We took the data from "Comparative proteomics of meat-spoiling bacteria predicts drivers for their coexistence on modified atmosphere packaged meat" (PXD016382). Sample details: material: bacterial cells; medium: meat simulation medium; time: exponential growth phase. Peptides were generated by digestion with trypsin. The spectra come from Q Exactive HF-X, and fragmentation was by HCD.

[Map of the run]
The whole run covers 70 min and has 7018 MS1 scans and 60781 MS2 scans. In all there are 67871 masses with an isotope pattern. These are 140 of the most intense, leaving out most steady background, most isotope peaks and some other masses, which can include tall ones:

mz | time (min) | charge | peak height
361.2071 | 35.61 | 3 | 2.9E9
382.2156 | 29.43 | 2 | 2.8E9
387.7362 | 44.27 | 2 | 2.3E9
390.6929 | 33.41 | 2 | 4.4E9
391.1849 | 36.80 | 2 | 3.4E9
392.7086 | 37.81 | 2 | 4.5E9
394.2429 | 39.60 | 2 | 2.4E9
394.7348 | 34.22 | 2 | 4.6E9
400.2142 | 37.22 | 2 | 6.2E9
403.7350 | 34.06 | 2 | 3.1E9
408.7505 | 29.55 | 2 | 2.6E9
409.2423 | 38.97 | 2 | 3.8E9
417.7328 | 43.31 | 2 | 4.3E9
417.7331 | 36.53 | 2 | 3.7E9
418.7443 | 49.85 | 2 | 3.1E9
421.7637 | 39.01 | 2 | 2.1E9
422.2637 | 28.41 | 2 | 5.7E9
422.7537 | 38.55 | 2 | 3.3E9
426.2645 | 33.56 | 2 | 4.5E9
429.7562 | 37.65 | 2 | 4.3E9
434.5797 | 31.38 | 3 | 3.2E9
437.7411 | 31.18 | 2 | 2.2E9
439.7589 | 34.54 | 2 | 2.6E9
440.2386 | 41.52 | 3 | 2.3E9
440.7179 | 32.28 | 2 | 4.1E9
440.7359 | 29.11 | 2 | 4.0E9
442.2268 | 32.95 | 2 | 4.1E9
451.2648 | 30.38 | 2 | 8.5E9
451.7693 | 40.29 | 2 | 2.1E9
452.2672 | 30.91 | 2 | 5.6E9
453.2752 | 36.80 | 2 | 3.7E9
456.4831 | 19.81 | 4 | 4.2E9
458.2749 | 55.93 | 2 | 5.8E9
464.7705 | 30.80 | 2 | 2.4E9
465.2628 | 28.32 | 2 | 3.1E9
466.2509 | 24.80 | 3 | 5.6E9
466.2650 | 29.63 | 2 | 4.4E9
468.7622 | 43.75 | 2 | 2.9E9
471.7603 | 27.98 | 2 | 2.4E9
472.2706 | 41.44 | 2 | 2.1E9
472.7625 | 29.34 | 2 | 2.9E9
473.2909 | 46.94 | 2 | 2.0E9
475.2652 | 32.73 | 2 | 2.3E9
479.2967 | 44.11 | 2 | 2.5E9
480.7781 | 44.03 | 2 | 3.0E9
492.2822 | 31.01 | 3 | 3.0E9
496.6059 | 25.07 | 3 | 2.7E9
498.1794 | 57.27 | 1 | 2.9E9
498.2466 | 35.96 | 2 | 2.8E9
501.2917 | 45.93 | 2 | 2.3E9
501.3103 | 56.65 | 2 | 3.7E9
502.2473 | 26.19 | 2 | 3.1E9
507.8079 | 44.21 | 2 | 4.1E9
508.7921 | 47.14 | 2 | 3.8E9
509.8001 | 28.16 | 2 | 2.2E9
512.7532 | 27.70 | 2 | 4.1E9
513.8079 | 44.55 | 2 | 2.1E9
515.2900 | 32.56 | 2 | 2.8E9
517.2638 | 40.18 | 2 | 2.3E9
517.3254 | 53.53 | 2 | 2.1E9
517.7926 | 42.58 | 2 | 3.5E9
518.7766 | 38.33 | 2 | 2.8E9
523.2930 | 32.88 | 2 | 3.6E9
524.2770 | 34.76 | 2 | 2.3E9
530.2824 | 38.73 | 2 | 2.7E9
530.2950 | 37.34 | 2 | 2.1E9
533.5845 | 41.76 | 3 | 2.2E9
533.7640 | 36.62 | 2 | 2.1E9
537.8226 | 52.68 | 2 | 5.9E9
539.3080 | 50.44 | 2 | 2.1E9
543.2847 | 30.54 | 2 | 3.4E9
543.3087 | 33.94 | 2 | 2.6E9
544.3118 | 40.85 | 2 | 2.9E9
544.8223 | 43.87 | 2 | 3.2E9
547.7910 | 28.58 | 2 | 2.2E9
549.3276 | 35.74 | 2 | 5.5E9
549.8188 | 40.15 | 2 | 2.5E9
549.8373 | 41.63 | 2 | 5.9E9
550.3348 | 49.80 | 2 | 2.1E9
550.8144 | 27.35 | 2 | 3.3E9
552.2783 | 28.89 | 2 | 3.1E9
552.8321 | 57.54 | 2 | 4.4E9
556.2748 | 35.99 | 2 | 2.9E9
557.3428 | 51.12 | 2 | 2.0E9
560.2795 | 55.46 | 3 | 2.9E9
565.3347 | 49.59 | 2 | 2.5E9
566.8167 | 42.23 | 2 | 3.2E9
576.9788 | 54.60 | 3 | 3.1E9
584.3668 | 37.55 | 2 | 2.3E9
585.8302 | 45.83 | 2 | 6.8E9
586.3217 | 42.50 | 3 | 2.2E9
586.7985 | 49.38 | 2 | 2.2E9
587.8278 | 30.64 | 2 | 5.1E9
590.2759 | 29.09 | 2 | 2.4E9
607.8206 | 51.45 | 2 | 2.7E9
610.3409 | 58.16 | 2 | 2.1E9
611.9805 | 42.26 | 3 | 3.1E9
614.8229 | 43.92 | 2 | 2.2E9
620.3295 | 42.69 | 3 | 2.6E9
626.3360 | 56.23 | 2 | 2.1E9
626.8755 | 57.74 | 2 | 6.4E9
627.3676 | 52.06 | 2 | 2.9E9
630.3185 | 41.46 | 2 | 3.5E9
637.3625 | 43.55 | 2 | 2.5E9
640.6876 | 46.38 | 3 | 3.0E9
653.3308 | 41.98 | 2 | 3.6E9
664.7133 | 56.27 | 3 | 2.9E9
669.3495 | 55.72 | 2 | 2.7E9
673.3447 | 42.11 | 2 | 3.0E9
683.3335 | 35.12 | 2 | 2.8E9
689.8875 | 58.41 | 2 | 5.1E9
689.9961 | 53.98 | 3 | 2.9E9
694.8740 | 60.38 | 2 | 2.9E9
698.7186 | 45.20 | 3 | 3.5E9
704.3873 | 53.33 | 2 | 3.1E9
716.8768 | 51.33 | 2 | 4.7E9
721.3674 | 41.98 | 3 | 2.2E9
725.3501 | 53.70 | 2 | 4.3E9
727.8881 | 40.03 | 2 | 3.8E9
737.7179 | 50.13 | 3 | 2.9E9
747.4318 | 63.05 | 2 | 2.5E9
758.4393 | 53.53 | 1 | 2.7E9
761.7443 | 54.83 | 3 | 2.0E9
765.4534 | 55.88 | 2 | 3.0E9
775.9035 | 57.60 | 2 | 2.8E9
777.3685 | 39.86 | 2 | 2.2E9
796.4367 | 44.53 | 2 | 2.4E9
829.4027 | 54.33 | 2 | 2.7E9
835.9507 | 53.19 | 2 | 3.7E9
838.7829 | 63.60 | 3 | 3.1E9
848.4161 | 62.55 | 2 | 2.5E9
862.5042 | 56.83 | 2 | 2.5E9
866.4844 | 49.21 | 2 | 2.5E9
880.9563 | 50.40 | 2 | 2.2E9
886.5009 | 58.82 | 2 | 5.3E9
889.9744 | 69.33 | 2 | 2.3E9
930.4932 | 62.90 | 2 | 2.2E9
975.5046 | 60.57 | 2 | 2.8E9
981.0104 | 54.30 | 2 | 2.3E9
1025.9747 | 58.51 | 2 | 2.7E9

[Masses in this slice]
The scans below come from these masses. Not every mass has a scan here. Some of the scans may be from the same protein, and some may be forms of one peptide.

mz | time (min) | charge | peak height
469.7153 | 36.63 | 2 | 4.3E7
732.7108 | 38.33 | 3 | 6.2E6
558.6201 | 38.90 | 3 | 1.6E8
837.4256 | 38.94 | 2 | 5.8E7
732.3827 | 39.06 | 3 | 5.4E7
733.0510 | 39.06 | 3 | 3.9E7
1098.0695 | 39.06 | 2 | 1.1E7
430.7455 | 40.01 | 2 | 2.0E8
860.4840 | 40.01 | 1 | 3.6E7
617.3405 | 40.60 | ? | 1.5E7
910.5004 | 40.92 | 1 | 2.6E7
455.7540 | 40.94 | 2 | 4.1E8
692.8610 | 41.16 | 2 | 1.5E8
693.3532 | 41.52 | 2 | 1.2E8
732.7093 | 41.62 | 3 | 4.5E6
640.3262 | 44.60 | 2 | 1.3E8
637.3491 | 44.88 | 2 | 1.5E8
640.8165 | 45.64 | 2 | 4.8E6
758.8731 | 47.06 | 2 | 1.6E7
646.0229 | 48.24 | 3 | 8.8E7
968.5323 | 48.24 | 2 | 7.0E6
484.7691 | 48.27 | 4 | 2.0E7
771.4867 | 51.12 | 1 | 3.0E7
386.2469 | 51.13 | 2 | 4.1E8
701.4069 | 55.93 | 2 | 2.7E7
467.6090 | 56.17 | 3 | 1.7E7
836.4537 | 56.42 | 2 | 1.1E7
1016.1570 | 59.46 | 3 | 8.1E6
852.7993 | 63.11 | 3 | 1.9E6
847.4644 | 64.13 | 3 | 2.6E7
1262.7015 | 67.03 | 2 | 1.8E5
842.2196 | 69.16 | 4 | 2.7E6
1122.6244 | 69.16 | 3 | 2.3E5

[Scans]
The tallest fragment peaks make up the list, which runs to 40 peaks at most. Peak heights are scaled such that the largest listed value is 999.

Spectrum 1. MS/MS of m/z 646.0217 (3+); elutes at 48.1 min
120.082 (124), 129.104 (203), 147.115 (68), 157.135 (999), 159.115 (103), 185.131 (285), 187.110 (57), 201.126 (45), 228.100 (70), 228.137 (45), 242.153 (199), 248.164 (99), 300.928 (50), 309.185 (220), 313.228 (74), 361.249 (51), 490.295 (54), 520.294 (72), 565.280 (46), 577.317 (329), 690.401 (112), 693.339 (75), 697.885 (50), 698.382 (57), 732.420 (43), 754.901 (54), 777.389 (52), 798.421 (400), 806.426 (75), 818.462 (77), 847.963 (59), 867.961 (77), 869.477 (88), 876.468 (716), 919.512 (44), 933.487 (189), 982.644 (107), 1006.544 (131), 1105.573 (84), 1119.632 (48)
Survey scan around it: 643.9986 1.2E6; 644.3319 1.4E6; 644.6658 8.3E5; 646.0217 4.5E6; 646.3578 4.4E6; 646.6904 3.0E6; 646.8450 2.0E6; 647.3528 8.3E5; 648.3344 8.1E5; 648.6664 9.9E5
Peptide: AIGVSNFQIHHLEELTK
Confidence: 0.99
Source protein: Aldo/keto reductase (KII88_05020, A0AB35FZR9)
Ions assigned: 120.082 imm(F) | 129.104 y1-H2O | 147.115 y1 | 157.135 a2 | 159.115 int VS-CO | 185.131 b2 | 187.110 int VS | 242.153 b3 | 248.164 y2 | 361.249 y3 | 490.295 y4 | 697.885 y11++ | 698.382 y11++ isotope | 732.420 y6 | 754.901 y12++ | 798.421 y13++ | 847.963 y14++ | 867.961 y15-NH3++ | 869.477 y7 | 876.468 y15++ | 1006.544 y8 | 1119.632 y9

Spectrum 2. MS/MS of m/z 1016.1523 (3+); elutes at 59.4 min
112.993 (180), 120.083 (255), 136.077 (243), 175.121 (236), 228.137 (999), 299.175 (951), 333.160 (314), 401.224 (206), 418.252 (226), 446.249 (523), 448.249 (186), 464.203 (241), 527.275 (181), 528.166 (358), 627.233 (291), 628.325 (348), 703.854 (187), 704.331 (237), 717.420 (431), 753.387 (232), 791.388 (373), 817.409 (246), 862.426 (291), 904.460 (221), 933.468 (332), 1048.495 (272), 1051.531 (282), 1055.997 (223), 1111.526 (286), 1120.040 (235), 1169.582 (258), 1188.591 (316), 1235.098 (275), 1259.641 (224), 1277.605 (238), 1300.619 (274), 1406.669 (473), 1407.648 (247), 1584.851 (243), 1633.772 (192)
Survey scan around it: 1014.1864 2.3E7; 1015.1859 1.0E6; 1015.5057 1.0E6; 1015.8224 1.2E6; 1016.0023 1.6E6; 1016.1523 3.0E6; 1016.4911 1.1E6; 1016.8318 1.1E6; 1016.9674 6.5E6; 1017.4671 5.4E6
Peptide: INAFMMVQNTYVQVETQDAAYTTNHR with an M+1 precursor
Confidence: 0.99
Source protein: Cof-type HAD-IIB family hydrolase (KII88_08440, A0AB35G147)
Ions assigned: 120.083 imm(F) | 136.077 imm(Y) | 175.121 y1 | 228.137 b2 | 299.175 b3 | 333.160 int NAF | 418.252 a4 | 446.249 b4 | 464.203 int NAFM | 527.275 y4 | 628.325 y5 | 791.388 y6 | 862.426 y7 | 933.468 y8 | 1048.495 y9 | 1055.997 y18++ | 1111.526 y19-NH3++ | 1120.040 y19++ | 1169.582 y20++ | 1235.098 y21++ | 1277.605 y11 | 1300.619 y22++ | 1633.772 y14

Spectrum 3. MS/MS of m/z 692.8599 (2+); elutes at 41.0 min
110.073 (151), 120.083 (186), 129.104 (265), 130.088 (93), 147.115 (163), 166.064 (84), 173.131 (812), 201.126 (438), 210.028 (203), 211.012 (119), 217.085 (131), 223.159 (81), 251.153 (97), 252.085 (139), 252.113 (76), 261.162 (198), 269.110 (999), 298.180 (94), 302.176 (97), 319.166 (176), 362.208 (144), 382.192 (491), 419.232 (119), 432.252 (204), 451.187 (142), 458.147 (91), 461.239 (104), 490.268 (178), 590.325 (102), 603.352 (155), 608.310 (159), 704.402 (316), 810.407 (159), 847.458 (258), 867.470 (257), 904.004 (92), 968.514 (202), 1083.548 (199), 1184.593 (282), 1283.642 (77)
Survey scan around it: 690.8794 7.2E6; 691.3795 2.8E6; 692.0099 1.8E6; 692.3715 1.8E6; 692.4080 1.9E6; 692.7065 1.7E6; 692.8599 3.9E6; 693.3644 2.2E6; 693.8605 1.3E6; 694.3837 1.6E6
Peptide: SLTDTYTLANGTK
Confidence: 0.99
Source protein: a variant or close relative of Aldo/keto reductase (KII88_05020, A0AB35FZR9)
Ions assigned: 129.104 y1-H2O | 130.088 y1-NH3 | 147.115 y1 | 173.131 a2 | 201.126 b2 | 302.176 b3 | 419.232 y4 | 490.268 y5 | 603.352 y6 | 704.402 y7 | 867.470 y8 | 968.514 y9 | 1083.548 y10 | 1184.593 y11

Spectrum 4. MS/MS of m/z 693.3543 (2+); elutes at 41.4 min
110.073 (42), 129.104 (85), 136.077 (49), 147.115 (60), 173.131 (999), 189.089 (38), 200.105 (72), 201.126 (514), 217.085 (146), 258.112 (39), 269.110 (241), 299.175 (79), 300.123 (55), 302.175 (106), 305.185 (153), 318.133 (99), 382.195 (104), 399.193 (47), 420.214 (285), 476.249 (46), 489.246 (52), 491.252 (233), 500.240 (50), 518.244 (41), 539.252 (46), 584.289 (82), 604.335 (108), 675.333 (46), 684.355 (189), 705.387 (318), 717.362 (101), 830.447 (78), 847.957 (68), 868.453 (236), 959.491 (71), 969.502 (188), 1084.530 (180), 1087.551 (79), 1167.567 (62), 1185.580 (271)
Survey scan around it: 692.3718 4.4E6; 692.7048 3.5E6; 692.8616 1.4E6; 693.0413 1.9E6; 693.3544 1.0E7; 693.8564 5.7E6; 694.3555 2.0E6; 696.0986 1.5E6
Relative to scan 3, this peptide measures about 0.99 Da heavier. The peaks in common include that scan's b2, b3 and y1. Shifted by that mass: scan 3's y4 to 420.214, y5 to 491.252, y6 to 604.335, y7 to 705.387, y8 to 868.453.
Peptide: SLTDTYTLAN(+0.98)GTK
Confidence: 0.99
Source protein: a variant or close relative of Aldo/keto reductase (KII88_05020, A0AB35FZR9)
Ions assigned: 129.104 y1-H2O | 136.077 imm(Y) | 147.115 y1 | 173.131 a2 | 189.089 int TD-CO | 201.126 b2 | 217.085 int TD | 300.123 int TDT-H2O | 302.175 b3 | 305.185 y3 | 318.133 int TDT | 399.193 b4-H2O | 420.214 y4 | 476.249 y9-H2O++ | 491.252 y5 | 500.240 b5-H2O | 584.289 y11-H2O++ | 604.335 y6 | 705.387 y7 | 868.453 y8 | 969.502 y9 | 1084.530 y10 | 1167.567 y11-H2O | 1185.580 y11

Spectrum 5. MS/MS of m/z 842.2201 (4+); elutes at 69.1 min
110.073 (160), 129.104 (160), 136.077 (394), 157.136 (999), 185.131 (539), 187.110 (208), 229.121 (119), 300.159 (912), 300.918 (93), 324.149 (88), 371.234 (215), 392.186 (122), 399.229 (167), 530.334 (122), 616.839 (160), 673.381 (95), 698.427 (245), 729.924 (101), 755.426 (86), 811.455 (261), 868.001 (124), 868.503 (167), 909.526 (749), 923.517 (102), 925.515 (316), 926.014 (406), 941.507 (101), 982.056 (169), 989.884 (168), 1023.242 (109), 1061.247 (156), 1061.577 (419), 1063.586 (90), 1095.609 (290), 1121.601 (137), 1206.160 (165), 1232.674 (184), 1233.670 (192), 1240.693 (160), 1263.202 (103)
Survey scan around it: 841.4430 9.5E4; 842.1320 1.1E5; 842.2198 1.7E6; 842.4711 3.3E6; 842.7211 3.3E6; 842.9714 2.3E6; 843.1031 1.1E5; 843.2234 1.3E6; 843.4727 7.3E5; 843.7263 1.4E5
Peptide: ALDVSLDKLGLDYLDLYLIHWPNPAGVQVK
Confidence: 0.99
Source protein: Aldo/keto reductase (KII88_05020, A0AB35FZR9)
Ions assigned: 110.073 imm(H) | 129.104 y1-H2O | 136.077 imm(Y) | 157.136 a2 | 185.131 b2 | 187.110 int VS | 229.121 int LD | 300.159 b3 | 324.149 int HW | 371.234 a4 | 392.186 int LDY | 399.229 b4 | 530.334 y5 | 616.839 y11++ | 673.381 y12++ | 698.427 y7 | 729.924 y13++ | 811.455 y14++ | 868.001 y15++ | 868.503 y15++ isotope | 909.526 y9 | 925.515 y16++ | 926.014 y16++ isotope | 982.056 y17++ | 989.884 y26+++ | 1061.247 y28+++ | 1061.577 y28+++ isotope | 1063.586 y18++ | 1095.609 y10 | 1206.160 y21++ | 1232.674 y11 | 1233.670 y11 isotope | 1240.693 b12

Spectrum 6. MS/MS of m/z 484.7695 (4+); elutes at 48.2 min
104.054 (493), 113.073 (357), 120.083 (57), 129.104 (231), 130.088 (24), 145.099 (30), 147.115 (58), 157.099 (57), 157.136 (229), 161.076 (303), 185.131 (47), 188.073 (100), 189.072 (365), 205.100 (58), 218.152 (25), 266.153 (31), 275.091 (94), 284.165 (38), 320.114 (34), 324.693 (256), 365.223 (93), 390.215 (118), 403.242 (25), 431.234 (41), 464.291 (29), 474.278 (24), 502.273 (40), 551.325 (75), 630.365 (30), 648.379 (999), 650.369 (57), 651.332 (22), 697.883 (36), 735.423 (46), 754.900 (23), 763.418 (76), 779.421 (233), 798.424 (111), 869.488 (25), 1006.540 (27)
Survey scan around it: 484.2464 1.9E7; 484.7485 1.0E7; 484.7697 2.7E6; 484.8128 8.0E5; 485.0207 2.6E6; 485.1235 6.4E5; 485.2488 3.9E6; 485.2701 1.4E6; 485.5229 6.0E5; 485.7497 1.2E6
The same neutral mass as scan 1, at another charge and at about the same time. Shared peaks include that scan's b2, y1, y7, y8, y11++, y12++ and y13++.
Peptide: AIGVSNFQIHHLEELTK
Confidence: 0.90
Source protein: Aldo/keto reductase (KII88_05020, A0AB35FZR9)
Ions assigned: 120.083 imm(F) | 129.104 y1-H2O | 130.088 y1-NH3 | 147.115 y1 | 157.136 a2 | 185.131 b2 | 697.883 y11++ | 754.900 y12++ | 798.424 y13++ | 869.488 y7 | 1006.540 y8

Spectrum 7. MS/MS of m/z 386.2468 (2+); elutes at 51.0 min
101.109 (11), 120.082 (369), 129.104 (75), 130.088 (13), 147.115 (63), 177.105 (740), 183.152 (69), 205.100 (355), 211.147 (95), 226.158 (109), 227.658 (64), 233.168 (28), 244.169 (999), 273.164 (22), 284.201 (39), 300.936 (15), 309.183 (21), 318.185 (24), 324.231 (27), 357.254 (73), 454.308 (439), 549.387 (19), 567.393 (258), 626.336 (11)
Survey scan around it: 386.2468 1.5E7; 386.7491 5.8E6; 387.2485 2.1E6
Peptide: GFLPLPK
Confidence: 0.99
Source protein: Aldo/keto reductase (KII88_05020, A0AB35FZR9)
Ions assigned: 101.109 imm(K) | 120.082 imm(F) | 129.104 y1-H2O | 130.088 y1-NH3 | 147.115 y1 | 177.105 a2 | 183.152 int LP-CO | 205.100 b2 | 211.147 int LP | 226.158 y2-H2O | 227.658 y4++ | 244.169 y2 | 284.201 y5++ | 318.185 b3 | 324.231 int LPL | 357.254 y3 | 454.308 y4 | 567.393 y5

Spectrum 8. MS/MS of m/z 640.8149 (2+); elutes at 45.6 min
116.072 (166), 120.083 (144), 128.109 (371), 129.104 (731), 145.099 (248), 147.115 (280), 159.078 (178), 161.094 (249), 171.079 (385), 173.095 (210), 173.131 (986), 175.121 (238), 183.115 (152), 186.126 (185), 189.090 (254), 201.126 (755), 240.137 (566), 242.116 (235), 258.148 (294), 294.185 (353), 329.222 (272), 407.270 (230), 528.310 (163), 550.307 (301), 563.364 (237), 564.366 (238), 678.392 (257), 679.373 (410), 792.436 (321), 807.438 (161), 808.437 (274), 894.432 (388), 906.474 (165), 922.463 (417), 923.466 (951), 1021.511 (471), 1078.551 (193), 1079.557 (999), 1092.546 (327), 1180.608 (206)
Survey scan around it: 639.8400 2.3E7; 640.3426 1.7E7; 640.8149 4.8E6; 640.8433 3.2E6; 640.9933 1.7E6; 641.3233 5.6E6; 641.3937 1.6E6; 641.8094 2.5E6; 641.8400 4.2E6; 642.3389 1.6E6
Peptide: STAN(+0.98)NLEFIDR
Confidence: 0.95
Source protein: Cof-type HAD-IIB family hydrolase (KII88_08440, A0AB35G147)
Ions assigned: 120.083 imm(F) | 161.094 a2 | 171.079 b2-H2O | 175.121 y1 | 189.090 b2 | 242.116 b3-H2O | 550.307 y4 | 792.436 y6 | 906.474 y7 | 1021.511 y8 | 1092.546 y9

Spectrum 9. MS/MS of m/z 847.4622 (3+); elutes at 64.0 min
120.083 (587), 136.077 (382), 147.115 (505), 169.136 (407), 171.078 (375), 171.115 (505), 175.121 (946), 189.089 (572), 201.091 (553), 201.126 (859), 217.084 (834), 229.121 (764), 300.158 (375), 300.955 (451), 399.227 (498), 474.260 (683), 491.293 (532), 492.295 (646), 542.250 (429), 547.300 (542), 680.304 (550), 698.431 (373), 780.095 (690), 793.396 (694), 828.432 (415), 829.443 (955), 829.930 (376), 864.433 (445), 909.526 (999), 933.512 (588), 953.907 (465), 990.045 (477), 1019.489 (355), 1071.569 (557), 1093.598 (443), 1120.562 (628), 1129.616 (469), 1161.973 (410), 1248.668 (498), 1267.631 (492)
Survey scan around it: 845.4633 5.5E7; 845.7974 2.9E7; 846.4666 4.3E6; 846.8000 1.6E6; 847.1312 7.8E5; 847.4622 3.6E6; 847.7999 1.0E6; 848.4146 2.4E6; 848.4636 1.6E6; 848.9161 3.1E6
Peptide: LGLDYLDLYLIHW(+15.99)PNPAGVQVK
Confidence: 0.35
Alternative assignments: other, probability 0.65
Source protein: Aldo/keto reductase (KII88_05020, A0AB35FZR9), if the peptide is right
Ions assigned: 136.077 imm(Y) | 147.115 y1 | 171.115 b2 | 399.227 b4 | 698.431 y7 | 909.526 y9 | 933.512 y16++ | 990.045 y17++ | 1248.668 y11

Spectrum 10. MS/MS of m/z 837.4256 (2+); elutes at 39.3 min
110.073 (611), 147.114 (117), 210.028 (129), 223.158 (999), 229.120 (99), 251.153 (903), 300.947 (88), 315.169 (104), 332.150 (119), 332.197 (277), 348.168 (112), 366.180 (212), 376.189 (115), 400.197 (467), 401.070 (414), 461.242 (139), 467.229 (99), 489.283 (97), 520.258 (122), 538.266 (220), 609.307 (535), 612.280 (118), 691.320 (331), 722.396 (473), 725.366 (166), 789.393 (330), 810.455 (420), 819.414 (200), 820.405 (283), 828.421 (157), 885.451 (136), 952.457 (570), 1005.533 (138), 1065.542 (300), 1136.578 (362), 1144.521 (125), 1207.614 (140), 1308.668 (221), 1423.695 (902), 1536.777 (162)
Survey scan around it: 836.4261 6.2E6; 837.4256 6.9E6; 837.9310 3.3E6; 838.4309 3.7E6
Peptide: HIDTAAIYGNEASVGR
Confidence: 0.99
Source protein: Aldo/keto reductase (KII88_05020, A0AB35FZR9)
Ions assigned: 110.073 imm(H) | 223.158 a2 | 229.120 int ID | 251.153 b2 | 315.169 int ASVG | 348.168 b3-H2O | 366.180 b3 | 467.229 b4 | 489.283 y5 | 520.258 b5-H2O | 538.266 b5 | 609.307 b6 | 722.396 b7 | 789.393 y8 | 828.421 p-H2O++ | 885.451 b8 | 952.457 y9 | 1065.542 y10 | 1136.578 y11 | 1207.614 y12 | 1308.668 y13 | 1423.695 y14 | 1536.777 y15

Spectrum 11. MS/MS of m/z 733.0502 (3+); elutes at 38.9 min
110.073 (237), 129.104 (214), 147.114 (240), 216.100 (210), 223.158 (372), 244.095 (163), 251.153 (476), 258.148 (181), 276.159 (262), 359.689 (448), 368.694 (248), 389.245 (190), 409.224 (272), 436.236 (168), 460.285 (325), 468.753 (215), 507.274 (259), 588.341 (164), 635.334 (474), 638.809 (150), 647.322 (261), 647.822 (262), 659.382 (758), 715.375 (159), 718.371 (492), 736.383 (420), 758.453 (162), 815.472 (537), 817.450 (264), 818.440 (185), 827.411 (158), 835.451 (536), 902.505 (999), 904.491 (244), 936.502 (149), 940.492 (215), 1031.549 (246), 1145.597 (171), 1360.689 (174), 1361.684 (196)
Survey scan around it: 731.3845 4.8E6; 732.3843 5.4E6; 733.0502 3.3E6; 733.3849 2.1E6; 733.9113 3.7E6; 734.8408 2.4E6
Peptide: HIANAQTVTNNESGVAQAIEK with an M+2 precursor
Confidence: 0.99
Source protein: Cof-type HAD-IIB family hydrolase (KII88_08440, A0AB35G147)
Ions assigned: 110.073 imm(H) | 129.104 y1-H2O | 147.114 y1 | 216.100 int TN | 223.158 a2 | 244.095 int NE | 251.153 b2 | 258.148 y2-H2O | 276.159 y2 | 359.689 b7-H2O++ | 368.694 b7++ | 389.245 y3 | 409.224 b8-H2O++ | 436.236 b4 | 460.285 y4 | 468.753 b9++ | 507.274 b5 | 588.341 y5 | 635.334 b6 | 638.809 b12-NH3++ | 647.322 b12++ | 647.822 b12++ isotope | 659.382 y6 | 718.371 b7-H2O | 736.383 b7 | 758.453 y7 | 815.472 y8 | 835.451 b8 | 902.505 y9 | 936.502 b9 | 1031.549 y10 | 1145.597 y11 | 1360.689 y13 | 1361.684 y13 isotope

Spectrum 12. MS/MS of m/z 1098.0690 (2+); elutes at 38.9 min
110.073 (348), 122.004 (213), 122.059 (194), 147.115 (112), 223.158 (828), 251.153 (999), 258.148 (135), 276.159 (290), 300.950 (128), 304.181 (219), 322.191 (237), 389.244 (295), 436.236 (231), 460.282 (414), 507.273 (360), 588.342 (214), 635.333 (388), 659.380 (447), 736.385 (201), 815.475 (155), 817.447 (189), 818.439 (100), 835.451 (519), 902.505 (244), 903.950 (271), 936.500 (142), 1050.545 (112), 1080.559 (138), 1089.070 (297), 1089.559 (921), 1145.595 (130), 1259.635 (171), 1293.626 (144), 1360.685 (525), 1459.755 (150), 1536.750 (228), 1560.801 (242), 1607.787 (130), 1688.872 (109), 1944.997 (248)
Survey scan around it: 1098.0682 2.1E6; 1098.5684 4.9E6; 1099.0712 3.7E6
Peptide: HIANAQTVTNNESGVAQAIEK
Confidence: 0.99
Source protein: Cof-type HAD-IIB family hydrolase (KII88_08440, A0AB35G147)
Ions assigned: 110.073 imm(H) | 147.115 y1 | 223.158 a2 | 251.153 b2 | 258.148 y2-H2O | 276.159 y2 | 304.181 b3-H2O | 322.191 b3 | 389.244 y3 | 436.236 b4 | 460.282 y4 | 507.273 b5 | 588.342 y5 | 635.333 b6 | 659.380 y6 | 736.385 b7 | 815.475 y8 | 817.447 b8-H2O | 835.451 b8 | 902.505 y9 | 903.950 b18++ | 936.500 b9 | 1050.545 b10 | 1089.070 p-H2O++ | 1089.559 p-NH3++ | 1145.595 y11 | 1259.635 y12 | 1293.626 b12 | 1360.685 y13 | 1459.755 y14 | 1536.750 b15 | 1560.801 y15 | 1607.787 b16 | 1688.872 y16 | 1944.997 y19

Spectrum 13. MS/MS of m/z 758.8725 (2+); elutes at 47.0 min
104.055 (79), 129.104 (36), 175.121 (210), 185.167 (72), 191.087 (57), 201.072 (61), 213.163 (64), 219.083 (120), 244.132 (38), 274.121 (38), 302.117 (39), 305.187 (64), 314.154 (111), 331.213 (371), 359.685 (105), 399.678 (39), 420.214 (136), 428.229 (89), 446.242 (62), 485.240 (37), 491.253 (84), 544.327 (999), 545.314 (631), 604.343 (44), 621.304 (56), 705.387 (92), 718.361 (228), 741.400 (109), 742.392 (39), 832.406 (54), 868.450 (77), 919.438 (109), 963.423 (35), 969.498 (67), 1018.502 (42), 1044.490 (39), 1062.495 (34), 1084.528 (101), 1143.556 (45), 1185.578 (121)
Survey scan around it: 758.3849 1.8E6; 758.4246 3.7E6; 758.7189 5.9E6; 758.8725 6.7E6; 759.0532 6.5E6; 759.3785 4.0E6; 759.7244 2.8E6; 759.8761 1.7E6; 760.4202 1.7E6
Compared with scan 4, this peptide measures about 131.04 Da heavier. Shared peaks include scan 4's y4, y5, y6, y7, y8, y9, y10 and y11.
Peptide: MSLTDTYTLAN(+0.98)GTK
Confidence: 0.99
Source protein: a variant or close relative of Aldo/keto reductase (KII88_05020, A0AB35FZR9)
Ions assigned: 104.055 imm(M) | 129.104 y1-H2O | 191.087 a2 | 201.072 b2-H2O | 219.083 b2 | 305.187 y3 | 314.154 b3-H2O | 420.214 y4 | 491.253 y5 | 604.343 y6 | 705.387 y7 | 868.450 y8 | 969.498 y9 | 1084.528 y10 | 1185.578 y11

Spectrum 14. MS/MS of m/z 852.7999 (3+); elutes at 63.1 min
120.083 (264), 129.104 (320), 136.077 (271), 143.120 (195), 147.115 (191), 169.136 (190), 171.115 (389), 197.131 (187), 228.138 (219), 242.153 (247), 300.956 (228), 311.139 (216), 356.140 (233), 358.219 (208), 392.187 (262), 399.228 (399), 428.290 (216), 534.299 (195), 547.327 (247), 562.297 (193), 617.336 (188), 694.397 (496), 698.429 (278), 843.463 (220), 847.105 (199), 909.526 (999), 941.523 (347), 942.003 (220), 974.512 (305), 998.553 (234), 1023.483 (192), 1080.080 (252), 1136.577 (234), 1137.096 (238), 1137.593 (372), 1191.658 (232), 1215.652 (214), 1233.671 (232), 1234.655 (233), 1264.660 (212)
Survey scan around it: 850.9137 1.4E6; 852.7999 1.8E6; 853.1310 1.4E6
Peptide: LGLDYLDLYLIHW(+31.99)PNPAGVQVK
Confidence: 0.40
Alternative assignments: other, probability 0.60
Source protein: Aldo/keto reductase (KII88_05020, A0AB35FZR9), if the peptide is right
Ions assigned: 129.104 y1-H2O | 136.077 imm(Y) | 143.120 a2 | 147.115 y1 | 171.115 b2 | 228.138 int AGV | 392.187 int LDY | 399.228 b4 | 534.299 a5 | 562.297 b5 | 698.429 y7 | 909.526 y9 | 1137.096 y19++ | 1137.593 y19++ isotope | 1264.660 y11

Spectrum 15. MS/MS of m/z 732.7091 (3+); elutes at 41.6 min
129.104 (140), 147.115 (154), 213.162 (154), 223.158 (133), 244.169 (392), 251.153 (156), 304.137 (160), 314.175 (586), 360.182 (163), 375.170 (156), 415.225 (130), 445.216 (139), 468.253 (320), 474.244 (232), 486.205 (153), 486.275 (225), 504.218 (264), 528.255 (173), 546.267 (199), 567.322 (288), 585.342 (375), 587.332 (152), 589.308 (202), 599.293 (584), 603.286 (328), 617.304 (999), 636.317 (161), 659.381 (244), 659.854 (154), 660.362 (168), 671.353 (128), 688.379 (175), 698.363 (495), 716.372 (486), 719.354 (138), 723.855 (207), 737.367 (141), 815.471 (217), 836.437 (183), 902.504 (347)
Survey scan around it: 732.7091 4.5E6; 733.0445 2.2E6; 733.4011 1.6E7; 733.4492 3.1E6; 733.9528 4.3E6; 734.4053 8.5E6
Compared with scan 12, this peptide measures about 0.98 Da heavier. Recurring here: that scan's b2, y1, y6, y8 and y9. Shifted by that mass: that scan's b6 to 636.317, b7 to 737.367, b8 to 836.437.
Peptide: HIAN(+0.98)AQTVTNNESGVAQAIEK
Confidence: 0.75
Alternative assignments: HIANAQ(+0.98)TVTNNESGVAQAIEK, probability 0.10; other, probability 0.15
The peaks do not settle the modification site.
Source protein: Cof-type HAD-IIB family hydrolase (KII88_08440, A0AB35G147)
Ions assigned (first sequence): 129.104 y1-H2O | 147.115 y1 | 223.158 a2 | 251.153 b2 | 360.182 b7-H2O++ | 636.317 b6 | 659.381 y6 | 719.354 b7-H2O | 737.367 b7 | 815.471 y8 | 836.437 b8 | 902.504 y9

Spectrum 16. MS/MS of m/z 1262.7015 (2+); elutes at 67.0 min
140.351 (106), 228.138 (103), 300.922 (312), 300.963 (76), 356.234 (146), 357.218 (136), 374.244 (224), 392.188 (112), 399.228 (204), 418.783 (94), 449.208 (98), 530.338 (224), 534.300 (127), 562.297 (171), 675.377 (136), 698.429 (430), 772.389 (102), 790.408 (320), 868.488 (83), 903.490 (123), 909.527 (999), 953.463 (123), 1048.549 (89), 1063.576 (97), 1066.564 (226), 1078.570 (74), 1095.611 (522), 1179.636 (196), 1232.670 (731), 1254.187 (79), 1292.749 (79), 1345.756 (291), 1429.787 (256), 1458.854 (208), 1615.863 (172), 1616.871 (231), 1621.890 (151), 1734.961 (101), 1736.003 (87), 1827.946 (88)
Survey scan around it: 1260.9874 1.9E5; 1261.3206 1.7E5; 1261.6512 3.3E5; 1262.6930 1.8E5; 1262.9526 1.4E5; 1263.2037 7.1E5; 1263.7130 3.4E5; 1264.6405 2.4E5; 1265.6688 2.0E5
Compared with scan 5, the neutral mass is about 841.46 Da lighter. Recurring here: that scan's y5, y7, y9, y10, y11 and y18++. Moved by the same mass: that scan's b12 to 399.228 (b4 here).
Peptide: LGLDYLDLYLIHWPNPAGVQVK
Confidence: 0.99
Source protein: Aldo/keto reductase (KII88_05020, A0AB35FZR9)
Ions assigned: 228.138 int VQ | 356.234 y3-H2O | 357.218 y3-NH3 | 374.244 y3 | 392.188 int LDY | 399.228 b4 | 449.208 int GLDY | 530.338 y5 | 534.300 a5 | 562.297 b5 | 675.377 b6 | 698.429 y7 | 772.389 b7-H2O | 790.408 b7 | 903.490 b8 | 909.527 y9 | 1048.549 b9-H2O | 1063.576 y18++ | 1066.564 b9 | 1078.570 y10-NH3 | 1095.611 y10 | 1179.636 b10 | 1232.670 y11 | 1254.187 p-NH3++ | 1292.749 b11 | 1345.756 y12 | 1429.787 b12 | 1458.854 y13 | 1615.863 b13 | 1616.871 b13 isotope | 1621.890 y14

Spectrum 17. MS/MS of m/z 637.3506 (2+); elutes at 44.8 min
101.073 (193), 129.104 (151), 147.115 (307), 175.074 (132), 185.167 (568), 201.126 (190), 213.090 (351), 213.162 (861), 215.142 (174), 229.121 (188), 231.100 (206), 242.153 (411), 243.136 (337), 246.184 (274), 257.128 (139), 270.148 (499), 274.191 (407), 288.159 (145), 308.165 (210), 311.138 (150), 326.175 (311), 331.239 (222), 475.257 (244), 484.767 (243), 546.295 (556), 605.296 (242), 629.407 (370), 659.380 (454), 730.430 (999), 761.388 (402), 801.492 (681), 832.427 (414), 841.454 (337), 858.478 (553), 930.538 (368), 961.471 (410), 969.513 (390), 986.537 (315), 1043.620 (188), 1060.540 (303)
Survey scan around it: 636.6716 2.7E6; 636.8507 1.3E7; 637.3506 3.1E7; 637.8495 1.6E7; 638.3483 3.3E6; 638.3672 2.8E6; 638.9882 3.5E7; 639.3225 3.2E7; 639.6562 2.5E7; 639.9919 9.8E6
Peptide: SSIQQALANDVK
Confidence: 0.99
Source protein: Cof-type HAD-IIB family hydrolase (KII88_08440, A0AB35G147)
Ions assigned: 101.073 imm(Q) | 129.104 y1-H2O | 147.115 y1 | 175.074 b2 | 246.184 y2 | 270.148 b3-H2O | 288.159 b3 | 475.257 y4 | 484.767 y9-H2O++ | 546.295 y5 | 659.380 y6 | 841.454 y8-NH3 | 858.478 y8 | 969.513 y9-NH3 | 986.537 y9
Probable second peptide in the scan: VLVEAGVSEDVR (2+), giving 213.162 b2 | 274.191 y2 | 605.296 y5 | 761.388 y7 | 832.427 y8 | 961.471 y9 | 1060.540 y10

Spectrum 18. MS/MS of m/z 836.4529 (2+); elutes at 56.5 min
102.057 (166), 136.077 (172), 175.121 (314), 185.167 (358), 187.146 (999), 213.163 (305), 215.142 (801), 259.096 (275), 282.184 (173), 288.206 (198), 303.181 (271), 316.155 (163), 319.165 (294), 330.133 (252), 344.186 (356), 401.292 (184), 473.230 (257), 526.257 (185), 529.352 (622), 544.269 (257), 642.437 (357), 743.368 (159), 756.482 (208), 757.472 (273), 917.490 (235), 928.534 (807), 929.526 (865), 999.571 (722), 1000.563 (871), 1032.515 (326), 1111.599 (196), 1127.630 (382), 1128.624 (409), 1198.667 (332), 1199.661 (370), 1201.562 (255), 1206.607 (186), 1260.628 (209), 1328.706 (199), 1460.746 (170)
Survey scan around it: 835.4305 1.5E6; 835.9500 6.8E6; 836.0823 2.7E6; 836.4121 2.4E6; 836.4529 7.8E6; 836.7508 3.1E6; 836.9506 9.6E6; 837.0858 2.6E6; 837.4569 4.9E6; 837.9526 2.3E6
Peptide: TLEEAQAGDNIGALLR with an M+1 precursor
Confidence: 0.90
Source protein: Elongation factor Tu (tuf, A0AB35FZS1)
Ions assigned: 102.057 imm(E) | 175.121 y1 | 187.146 a2 | 215.142 b2 | 259.096 int EE | 288.206 y2 | 330.133 int EEA | 344.186 b3 | 401.292 y3 | 473.230 b4 | 526.257 b5-H2O | 529.352 y5 | 544.269 b5 | 642.437 y6 | 743.368 b7 | 756.482 y7 | 928.534 y9 | 999.571 y10 | 1127.630 y11 | 1128.624 y11 isotope | 1198.667 y12 | 1199.661 y12 isotope

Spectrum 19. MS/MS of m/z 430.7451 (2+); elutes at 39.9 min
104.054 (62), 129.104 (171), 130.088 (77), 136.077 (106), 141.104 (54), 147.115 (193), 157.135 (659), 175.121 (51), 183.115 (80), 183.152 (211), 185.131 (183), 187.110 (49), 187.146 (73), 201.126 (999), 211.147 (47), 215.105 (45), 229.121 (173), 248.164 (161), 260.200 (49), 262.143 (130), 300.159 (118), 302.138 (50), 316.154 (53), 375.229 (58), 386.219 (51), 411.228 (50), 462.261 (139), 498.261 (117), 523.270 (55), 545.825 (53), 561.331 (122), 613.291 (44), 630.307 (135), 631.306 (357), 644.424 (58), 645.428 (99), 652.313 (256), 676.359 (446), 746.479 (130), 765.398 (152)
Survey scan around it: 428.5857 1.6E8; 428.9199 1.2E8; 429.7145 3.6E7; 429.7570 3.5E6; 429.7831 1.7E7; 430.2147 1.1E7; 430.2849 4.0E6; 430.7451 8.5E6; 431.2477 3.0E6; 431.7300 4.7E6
Peptide: ALDVSLDK
Confidence: 0.99
Source protein: Aldo/keto reductase (KII88_05020, A0AB35FZR9)
Ions assigned: 129.104 y1-H2O | 130.088 y1-NH3 | 147.115 y1 | 157.135 a2 | 185.131 b2 | 262.143 y2 | 300.159 b3 | 302.138 int DVS | 316.154 int SLD | 375.229 y3 | 386.219 y7-H2O++ | 462.261 y4 | 561.331 y5 | 676.359 y6

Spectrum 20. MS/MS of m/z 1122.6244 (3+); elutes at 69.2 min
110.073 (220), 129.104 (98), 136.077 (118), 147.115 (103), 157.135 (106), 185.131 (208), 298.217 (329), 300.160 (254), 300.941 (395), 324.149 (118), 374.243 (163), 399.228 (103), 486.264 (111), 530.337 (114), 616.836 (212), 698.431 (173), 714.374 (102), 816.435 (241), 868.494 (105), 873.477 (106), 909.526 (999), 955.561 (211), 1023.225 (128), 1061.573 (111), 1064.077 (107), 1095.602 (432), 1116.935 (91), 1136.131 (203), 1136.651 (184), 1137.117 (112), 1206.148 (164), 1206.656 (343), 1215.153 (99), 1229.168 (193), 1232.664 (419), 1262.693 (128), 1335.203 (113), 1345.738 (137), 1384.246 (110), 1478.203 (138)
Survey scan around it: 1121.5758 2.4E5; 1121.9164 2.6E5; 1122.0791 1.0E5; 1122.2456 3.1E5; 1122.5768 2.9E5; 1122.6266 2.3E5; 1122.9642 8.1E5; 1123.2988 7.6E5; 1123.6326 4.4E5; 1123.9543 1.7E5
The same neutral mass as scan 5, at another charge and at about the same time. The peaks in common include that scan's b4, y5, y7, y9, y10, y11, y11++ and y21++.
Peptide: ALDVSLDKLGLDYLDLYLIHWPNPAGVQVK
Confidence: 0.99
Source protein: Aldo/keto reductase (KII88_05020, A0AB35FZR9)
Ions assigned: 110.073 imm(H) | 129.104 y1-H2O | 136.077 imm(Y) | 147.115 y1 | 157.135 a2 | 185.131 b2 | 300.160 b3 | 324.149 int HW | 374.243 y3 | 399.228 b4 | 486.264 b5 | 530.337 y5 | 616.836 y11++ | 698.431 y7 | 714.374 b7 | 816.435 b15++ | 909.526 y9 | 955.561 b9 | 1095.602 y10 | 1116.935 p-NH3+++ | 1136.131 b20++ | 1206.148 y21++ | 1206.656 y21++ isotope | 1229.168 b21++ | 1232.664 y11 | 1262.693 y22++ | 1345.738 y12 | 1384.246 y24++

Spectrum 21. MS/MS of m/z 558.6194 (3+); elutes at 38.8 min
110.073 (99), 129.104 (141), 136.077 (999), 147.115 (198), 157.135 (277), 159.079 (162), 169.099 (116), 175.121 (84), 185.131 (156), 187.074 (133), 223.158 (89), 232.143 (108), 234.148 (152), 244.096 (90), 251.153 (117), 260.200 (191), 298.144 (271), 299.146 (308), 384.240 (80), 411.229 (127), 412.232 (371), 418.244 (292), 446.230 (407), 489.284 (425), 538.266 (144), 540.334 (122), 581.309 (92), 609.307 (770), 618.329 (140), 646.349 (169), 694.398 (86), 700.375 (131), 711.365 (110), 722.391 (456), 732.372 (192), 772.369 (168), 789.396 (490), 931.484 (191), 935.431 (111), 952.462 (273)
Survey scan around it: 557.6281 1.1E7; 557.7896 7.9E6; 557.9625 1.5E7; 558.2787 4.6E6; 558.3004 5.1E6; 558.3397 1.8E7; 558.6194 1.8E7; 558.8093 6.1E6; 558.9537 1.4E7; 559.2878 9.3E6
The same neutral mass as scan 10, in a different charge state. The peaks in common include scan 10's b2, b5, b6, b7, y5, y8 and y9.
Peptide: HIDTAAIYGNEASVGR
Confidence: 0.99
Source protein: Aldo/keto reductase (KII88_05020, A0AB35FZR9)
Ions assigned: 110.073 imm(H) | 136.077 imm(Y) | 157.135 int AI-CO | 159.079 int AS | 175.121 y1 | 185.131 int AI | 223.158 a2 | 232.143 y2 | 244.096 int NE | 251.153 b2 | 418.244 y4 | 489.284 y5 | 538.266 b5 | 581.309 a6 | 609.307 b6 | 618.329 y6 | 694.398 a7 | 722.391 b7 | 732.372 y7 | 772.369 y8-NH3 | 789.396 y8 | 935.431 y9-NH3 | 952.462 y9

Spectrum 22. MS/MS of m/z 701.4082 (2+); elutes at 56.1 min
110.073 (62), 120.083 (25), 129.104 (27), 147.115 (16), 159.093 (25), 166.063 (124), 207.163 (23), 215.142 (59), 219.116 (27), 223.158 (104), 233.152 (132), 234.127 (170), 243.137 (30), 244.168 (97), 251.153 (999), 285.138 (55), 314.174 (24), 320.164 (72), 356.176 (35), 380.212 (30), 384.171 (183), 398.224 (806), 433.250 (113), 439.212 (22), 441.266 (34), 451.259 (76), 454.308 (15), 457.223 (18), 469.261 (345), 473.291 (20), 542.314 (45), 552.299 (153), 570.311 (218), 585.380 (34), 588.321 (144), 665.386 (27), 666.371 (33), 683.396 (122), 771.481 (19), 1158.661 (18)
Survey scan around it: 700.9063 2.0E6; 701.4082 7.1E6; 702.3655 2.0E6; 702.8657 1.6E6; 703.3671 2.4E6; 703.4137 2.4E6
Peptide: WSLDKGFLPLPK with an M+1 precursor
Confidence: 0.35
Alternative assignments: other, probability 0.65
Source protein: Aldo/keto reductase (KII88_05020, A0AB35FZR9), if the peptide is right
Ions assigned: 120.083 imm(F) | 129.104 y1-H2O | 147.115 y1 | 159.093 imm(W) | 244.168 y2 | 454.308 y4 | 570.311 b10-H2O++ | 771.481 y7

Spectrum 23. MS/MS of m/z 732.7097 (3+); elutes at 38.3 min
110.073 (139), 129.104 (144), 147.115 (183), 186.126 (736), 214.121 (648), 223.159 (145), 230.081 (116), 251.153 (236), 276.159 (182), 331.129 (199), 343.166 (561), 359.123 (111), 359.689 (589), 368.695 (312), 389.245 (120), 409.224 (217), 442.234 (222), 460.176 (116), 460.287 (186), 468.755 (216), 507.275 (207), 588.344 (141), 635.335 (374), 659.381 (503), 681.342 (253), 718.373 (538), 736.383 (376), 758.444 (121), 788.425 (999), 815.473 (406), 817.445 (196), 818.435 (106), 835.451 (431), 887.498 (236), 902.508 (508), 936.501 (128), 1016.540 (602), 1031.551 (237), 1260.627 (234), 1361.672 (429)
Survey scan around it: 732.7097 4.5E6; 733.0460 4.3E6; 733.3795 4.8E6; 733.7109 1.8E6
Peptide: HIANAQTVTNN(+0.98)ESGVAQAIEK
Confidence: 0.50
Alternative assignments: HIANAQTVTN(+0.98)NESGVAQAIEK, probability 0.50
The peaks do not settle the modification site.
Source protein: Cof-type HAD-IIB family hydrolase (KII88_08440, A0AB35G147)
Ions assigned (first sequence): 110.073 imm(H) | 129.104 y1-H2O | 147.115 y1 | 223.159 a2 | 230.081 int NN(+0.98) | 251.153 b2 | 276.159 y2 | 331.129 int TNN(+0.98) | 359.123 int NN(+0.98)E | 359.689 b7-H2O++ | 368.695 b7++ | 389.245 y3 | 409.224 b8-H2O++ | 442.234 int QAIE | 460.176 int TNN(+0.98)E | 460.287 y4 | 468.755 b9++ | 507.275 b5 | 588.344 y5 | 635.335 b6 | 659.381 y6 | 681.342 y13++ | 718.373 b7-H2O | 736.383 b7 | 758.444 y7 | 815.473 y8 | 817.445 b8-H2O | 835.451 b8 | 902.508 y9 | 936.501 b9 | 1031.551 y10 | 1260.627 y12 | 1361.672 y13

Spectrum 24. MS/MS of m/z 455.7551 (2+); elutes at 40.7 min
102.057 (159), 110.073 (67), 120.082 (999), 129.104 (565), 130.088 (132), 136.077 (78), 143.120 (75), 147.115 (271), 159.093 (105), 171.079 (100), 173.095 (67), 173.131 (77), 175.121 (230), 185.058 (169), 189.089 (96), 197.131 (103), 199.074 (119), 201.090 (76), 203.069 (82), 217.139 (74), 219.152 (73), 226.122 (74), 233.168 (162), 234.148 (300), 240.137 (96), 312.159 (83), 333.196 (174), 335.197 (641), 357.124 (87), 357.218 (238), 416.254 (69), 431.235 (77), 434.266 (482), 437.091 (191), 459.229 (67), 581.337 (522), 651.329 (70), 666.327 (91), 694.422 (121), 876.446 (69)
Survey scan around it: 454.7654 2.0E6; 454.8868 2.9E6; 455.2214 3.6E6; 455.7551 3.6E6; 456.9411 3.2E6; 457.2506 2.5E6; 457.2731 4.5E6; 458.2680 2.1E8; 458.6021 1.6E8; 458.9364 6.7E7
Peptide: ESLFVTSK
Confidence: 0.99
Source protein: Aldo/keto reductase (KII88_05020, A0AB35FZR9)
Ions assigned: 102.057 a1 | 120.082 imm(F) | 129.104 y1-H2O | 130.088 y1-NH3 | 147.115 y1 | 189.089 a2 | 199.074 b2-H2O | 234.148 y2 | 312.159 b3-H2O | 335.197 y3 | 416.254 y4-H2O | 434.266 y4 | 459.229 b4-H2O | 581.337 y5 | 694.422 y6

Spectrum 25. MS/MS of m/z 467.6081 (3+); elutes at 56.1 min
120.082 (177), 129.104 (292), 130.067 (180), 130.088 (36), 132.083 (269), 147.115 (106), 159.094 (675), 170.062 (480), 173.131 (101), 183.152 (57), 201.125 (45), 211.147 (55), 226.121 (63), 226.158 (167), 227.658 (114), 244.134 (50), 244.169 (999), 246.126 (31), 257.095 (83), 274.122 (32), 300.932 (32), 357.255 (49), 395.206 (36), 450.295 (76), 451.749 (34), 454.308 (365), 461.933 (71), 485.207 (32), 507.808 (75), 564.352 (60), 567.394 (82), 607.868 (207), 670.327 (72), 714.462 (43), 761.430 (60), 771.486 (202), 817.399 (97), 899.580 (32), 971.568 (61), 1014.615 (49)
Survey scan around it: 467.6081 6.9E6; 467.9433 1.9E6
Against scan 7, the neutral mass is about 629.32 Da heavier. Shared peaks include scan 7's y1, y2, y3, y4, y4++ and y5.
Peptide: WSLDKGFLPLPK
Confidence: 0.99
Source protein: Aldo/keto reductase (KII88_05020, A0AB35FZR9)
Ions assigned: 120.082 imm(F) | 129.104 y1-H2O | 130.088 y1-NH3 | 147.115 y1 | 159.094 imm(W) | 173.131 int SL-CO | 183.152 int LP-CO | 201.125 int SL | 211.147 int LP | 226.158 y2-H2O | 227.658 y4++ | 244.134 int DK | 244.169 y2 | 246.126 a2 | 274.122 b2 | 357.255 y3 | 450.295 y8++ | 454.308 y4 | 461.933 p-NH3+++ | 507.808 y9++ | 564.352 y10++ | 567.394 y5 | 607.868 y11++ | 670.327 b6-NH3 | 714.462 y6 | 771.486 y7 | 817.399 b7-NH3 | 899.580 y8 | 1014.615 y9

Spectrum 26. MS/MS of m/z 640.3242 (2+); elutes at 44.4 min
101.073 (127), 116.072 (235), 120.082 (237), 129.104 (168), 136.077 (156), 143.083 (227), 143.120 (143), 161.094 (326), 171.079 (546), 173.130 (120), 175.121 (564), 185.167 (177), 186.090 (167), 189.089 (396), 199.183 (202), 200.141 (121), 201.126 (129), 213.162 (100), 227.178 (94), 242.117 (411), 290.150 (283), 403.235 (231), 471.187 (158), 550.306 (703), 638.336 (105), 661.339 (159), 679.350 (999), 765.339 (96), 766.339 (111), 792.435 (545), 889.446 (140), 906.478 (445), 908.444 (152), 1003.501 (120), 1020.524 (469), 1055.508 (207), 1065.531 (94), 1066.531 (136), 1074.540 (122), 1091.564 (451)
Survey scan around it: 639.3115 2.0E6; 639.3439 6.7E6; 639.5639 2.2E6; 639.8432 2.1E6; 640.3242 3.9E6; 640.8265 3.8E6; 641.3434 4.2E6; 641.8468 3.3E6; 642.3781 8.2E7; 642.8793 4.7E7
Compared with scan 8, the neutral mass is about 0.98 Da lighter. Shared peaks include that scan's b2, y1, y4, y6 and y7. Moved by the same mass: scan 8's y8 to 1020.524, y9 to 1091.564.
Peptide: STANNLEFIDR
Confidence: 0.99
Source protein: Cof-type HAD-IIB family hydrolase (KII88_08440, A0AB35G147)
Ions assigned: 120.082 imm(F) | 161.094 a2 | 171.079 b2-H2O | 175.121 y1 | 186.090 int AN | 189.089 b2 | 242.117 b3-H2O | 290.150 y2 | 403.235 y3 | 471.187 b5-NH3 | 550.306 y4 | 661.339 y5-H2O | 679.350 y5 | 792.435 y6 | 889.446 y7-NH3 | 906.478 y7 | 1003.501 y8-NH3 | 1020.524 y8 | 1074.540 y9-NH3 | 1091.564 y9

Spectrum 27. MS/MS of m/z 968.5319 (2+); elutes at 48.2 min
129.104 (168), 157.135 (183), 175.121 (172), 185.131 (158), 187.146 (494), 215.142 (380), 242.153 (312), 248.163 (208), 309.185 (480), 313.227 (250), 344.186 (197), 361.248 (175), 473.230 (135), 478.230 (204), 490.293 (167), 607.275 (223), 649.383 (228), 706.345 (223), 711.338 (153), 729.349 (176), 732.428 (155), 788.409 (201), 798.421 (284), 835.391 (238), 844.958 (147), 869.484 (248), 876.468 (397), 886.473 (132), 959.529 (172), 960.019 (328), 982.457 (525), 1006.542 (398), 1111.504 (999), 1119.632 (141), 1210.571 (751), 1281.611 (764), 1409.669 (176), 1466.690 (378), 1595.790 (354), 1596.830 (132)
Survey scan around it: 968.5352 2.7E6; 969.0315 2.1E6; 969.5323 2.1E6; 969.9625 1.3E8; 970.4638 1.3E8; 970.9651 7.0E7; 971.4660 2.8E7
Same neutral mass as scan 6, in a different charge state and at about the same time. Shared peaks include that scan's b2, y7, y8 and y13++.
Peptide: AIGVSNFQIHHLEELTK
Confidence: 0.99
Source protein: Aldo/keto reductase (KII88_05020, A0AB35FZR9)
Ions assigned: 129.104 y1-H2O | 157.135 a2 | 185.131 b2 | 242.153 b3 | 248.163 y2 | 344.186 int ELT | 361.248 y3 | 473.230 int EELT | 490.293 y4 | 732.428 y6 | 788.409 b14++ | 798.421 y13++ | 844.958 b15++ | 869.484 y7 | 876.468 y15++ | 886.473 b16-H2O++ | 959.529 p-H2O++ | 960.019 p-NH3++ | 1006.542 y8 | 1119.632 y9

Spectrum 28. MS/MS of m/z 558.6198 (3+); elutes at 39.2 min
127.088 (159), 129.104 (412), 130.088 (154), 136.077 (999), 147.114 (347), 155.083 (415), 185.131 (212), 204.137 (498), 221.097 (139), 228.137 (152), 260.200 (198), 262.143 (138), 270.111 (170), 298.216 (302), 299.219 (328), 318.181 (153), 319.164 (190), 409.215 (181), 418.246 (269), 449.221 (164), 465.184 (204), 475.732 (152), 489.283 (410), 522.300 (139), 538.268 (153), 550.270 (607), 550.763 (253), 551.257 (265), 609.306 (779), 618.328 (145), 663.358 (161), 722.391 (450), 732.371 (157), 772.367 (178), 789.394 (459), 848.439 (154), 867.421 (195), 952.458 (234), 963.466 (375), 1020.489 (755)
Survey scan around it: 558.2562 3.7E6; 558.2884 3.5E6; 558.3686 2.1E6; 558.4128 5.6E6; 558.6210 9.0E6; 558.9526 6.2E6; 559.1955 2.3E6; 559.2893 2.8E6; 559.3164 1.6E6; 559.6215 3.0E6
The same neutral mass as scan 10, at another charge and at about the same time. Shared peaks include that scan's b5, b6, b7, y5, y8 and y9.
Peptide: HIDTAAIYGNEASVGR
Confidence: 0.99
Source protein: Aldo/keto reductase (KII88_05020, A0AB35FZR9)
Ions assigned: 136.077 imm(Y) | 418.246 y4 | 449.221 b4-H2O | 489.283 y5 | 538.268 b5 | 609.306 b6 | 618.328 y6 | 722.391 b7 | 732.371 y7 | 772.367 y8-NH3 | 789.394 y8 | 952.458 y9

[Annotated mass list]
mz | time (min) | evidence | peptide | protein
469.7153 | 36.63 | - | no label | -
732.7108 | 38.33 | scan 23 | HIANAQTVTNN(+0.98)ESGVAQAIEK (site uncertain) | Cof-type HAD-IIB family hydrolase (A0AB35G147)
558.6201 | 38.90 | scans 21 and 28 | HIDTAAIYGNEASVGR | Aldo/keto reductase (A0AB35FZR9)
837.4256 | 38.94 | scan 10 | HIDTAAIYGNEASVGR | Aldo/keto reductase (A0AB35FZR9)
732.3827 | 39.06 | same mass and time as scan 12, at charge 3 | HIANAQTVTNNESGVAQAIEK | Cof-type HAD-IIB family hydrolase (A0AB35G147)
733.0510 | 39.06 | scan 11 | HIANAQTVTNNESGVAQAIEK with an M+2 precursor | Cof-type HAD-IIB family hydrolase (A0AB35G147)
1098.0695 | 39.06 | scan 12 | HIANAQTVTNNESGVAQAIEK | Cof-type HAD-IIB family hydrolase (A0AB35G147)
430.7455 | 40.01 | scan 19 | ALDVSLDK | Aldo/keto reductase (A0AB35FZR9)
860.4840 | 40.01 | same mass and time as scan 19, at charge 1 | ALDVSLDK | Aldo/keto reductase (A0AB35FZR9)
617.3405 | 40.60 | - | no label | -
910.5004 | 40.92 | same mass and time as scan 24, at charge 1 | ESLFVTSK | Aldo/keto reductase (A0AB35FZR9)
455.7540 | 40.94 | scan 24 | ESLFVTSK | Aldo/keto reductase (A0AB35FZR9)
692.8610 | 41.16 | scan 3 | SLTDTYTLANGTK | a variant or close relative of Aldo/keto reductase (A0AB35FZR9)
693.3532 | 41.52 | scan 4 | SLTDTYTLAN(+0.98)GTK | a variant or close relative of Aldo/keto reductase (A0AB35FZR9)
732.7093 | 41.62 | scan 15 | HIAN(+0.98)AQTVTNNESGVAQAIEK (site uncertain) | Cof-type HAD-IIB family hydrolase (A0AB35G147)
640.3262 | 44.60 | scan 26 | STANNLEFIDR | Cof-type HAD-IIB family hydrolase (A0AB35G147)
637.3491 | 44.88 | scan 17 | SSIQQALANDVK | Cof-type HAD-IIB family hydrolase (A0AB35G147)
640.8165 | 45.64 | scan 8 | STAN(+0.98)NLEFIDR | Cof-type HAD-IIB family hydrolase (A0AB35G147)
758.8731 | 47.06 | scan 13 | MSLTDTYTLAN(+0.98)GTK | a variant or close relative of Aldo/keto reductase (A0AB35FZR9)
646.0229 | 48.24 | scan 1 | AIGVSNFQIHHLEELTK | Aldo/keto reductase (A0AB35FZR9)
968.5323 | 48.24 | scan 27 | AIGVSNFQIHHLEELTK | Aldo/keto reductase (A0AB35FZR9)
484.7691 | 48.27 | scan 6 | AIGVSNFQIHHLEELTK | Aldo/keto reductase (A0AB35FZR9)
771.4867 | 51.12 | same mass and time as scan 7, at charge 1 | GFLPLPK | Aldo/keto reductase (A0AB35FZR9)
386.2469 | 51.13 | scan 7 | GFLPLPK | Aldo/keto reductase (A0AB35FZR9)
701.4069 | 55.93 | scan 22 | WSLDKGFLPLPK with an M+1 precursor (only a guess) | Aldo/keto reductase (A0AB35FZR9), if the peptide is right
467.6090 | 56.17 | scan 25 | WSLDKGFLPLPK | Aldo/keto reductase (A0AB35FZR9)
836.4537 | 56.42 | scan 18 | TLEEAQAGDNIGALLR with an M+1 precursor | tuf
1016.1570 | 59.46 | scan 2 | INAFMMVQNTYVQVETQDAAYTTNHR with an M+1 precursor | Cof-type HAD-IIB family hydrolase (A0AB35G147)
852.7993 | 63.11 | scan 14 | LGLDYLDLYLIHW(+31.99)PNPAGVQVK (only a guess) | Aldo/keto reductase (A0AB35FZR9), if the peptide is right
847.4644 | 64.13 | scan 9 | LGLDYLDLYLIHW(+15.99)PNPAGVQVK (only a guess) | Aldo/keto reductase (A0AB35FZR9), if the peptide is right
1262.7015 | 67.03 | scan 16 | LGLDYLDLYLIHWPNPAGVQVK | Aldo/keto reductase (A0AB35FZR9)
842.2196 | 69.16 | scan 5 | ALDVSLDKLGLDYLDLYLIHWPNPAGVQVK | Aldo/keto reductase (A0AB35FZR9)
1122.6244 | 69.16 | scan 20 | ALDVSLDKLGLDYLDLYLIHWPNPAGVQVK | Aldo/keto reductase (A0AB35FZR9)

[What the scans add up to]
- Scans 1, 3, 4, 5, 6, 7, 10, 13, 16, 19, 20, 21, 24, 25, 27 and 28: 10 peptides of Aldo/keto reductase (KII88_05020, A0AB35FZR9) or of its close relatives. Scans 9, 14 and 22 may belong here too.
- Scans 2, 8, 11, 12, 15, 17, 23 and 26: 4 peptides of Cof-type HAD-IIB family hydrolase (KII88_08440, A0AB35G147). These scans cover residues 28-39, 97-122, 184-194 and 247-267 of its 272 residues.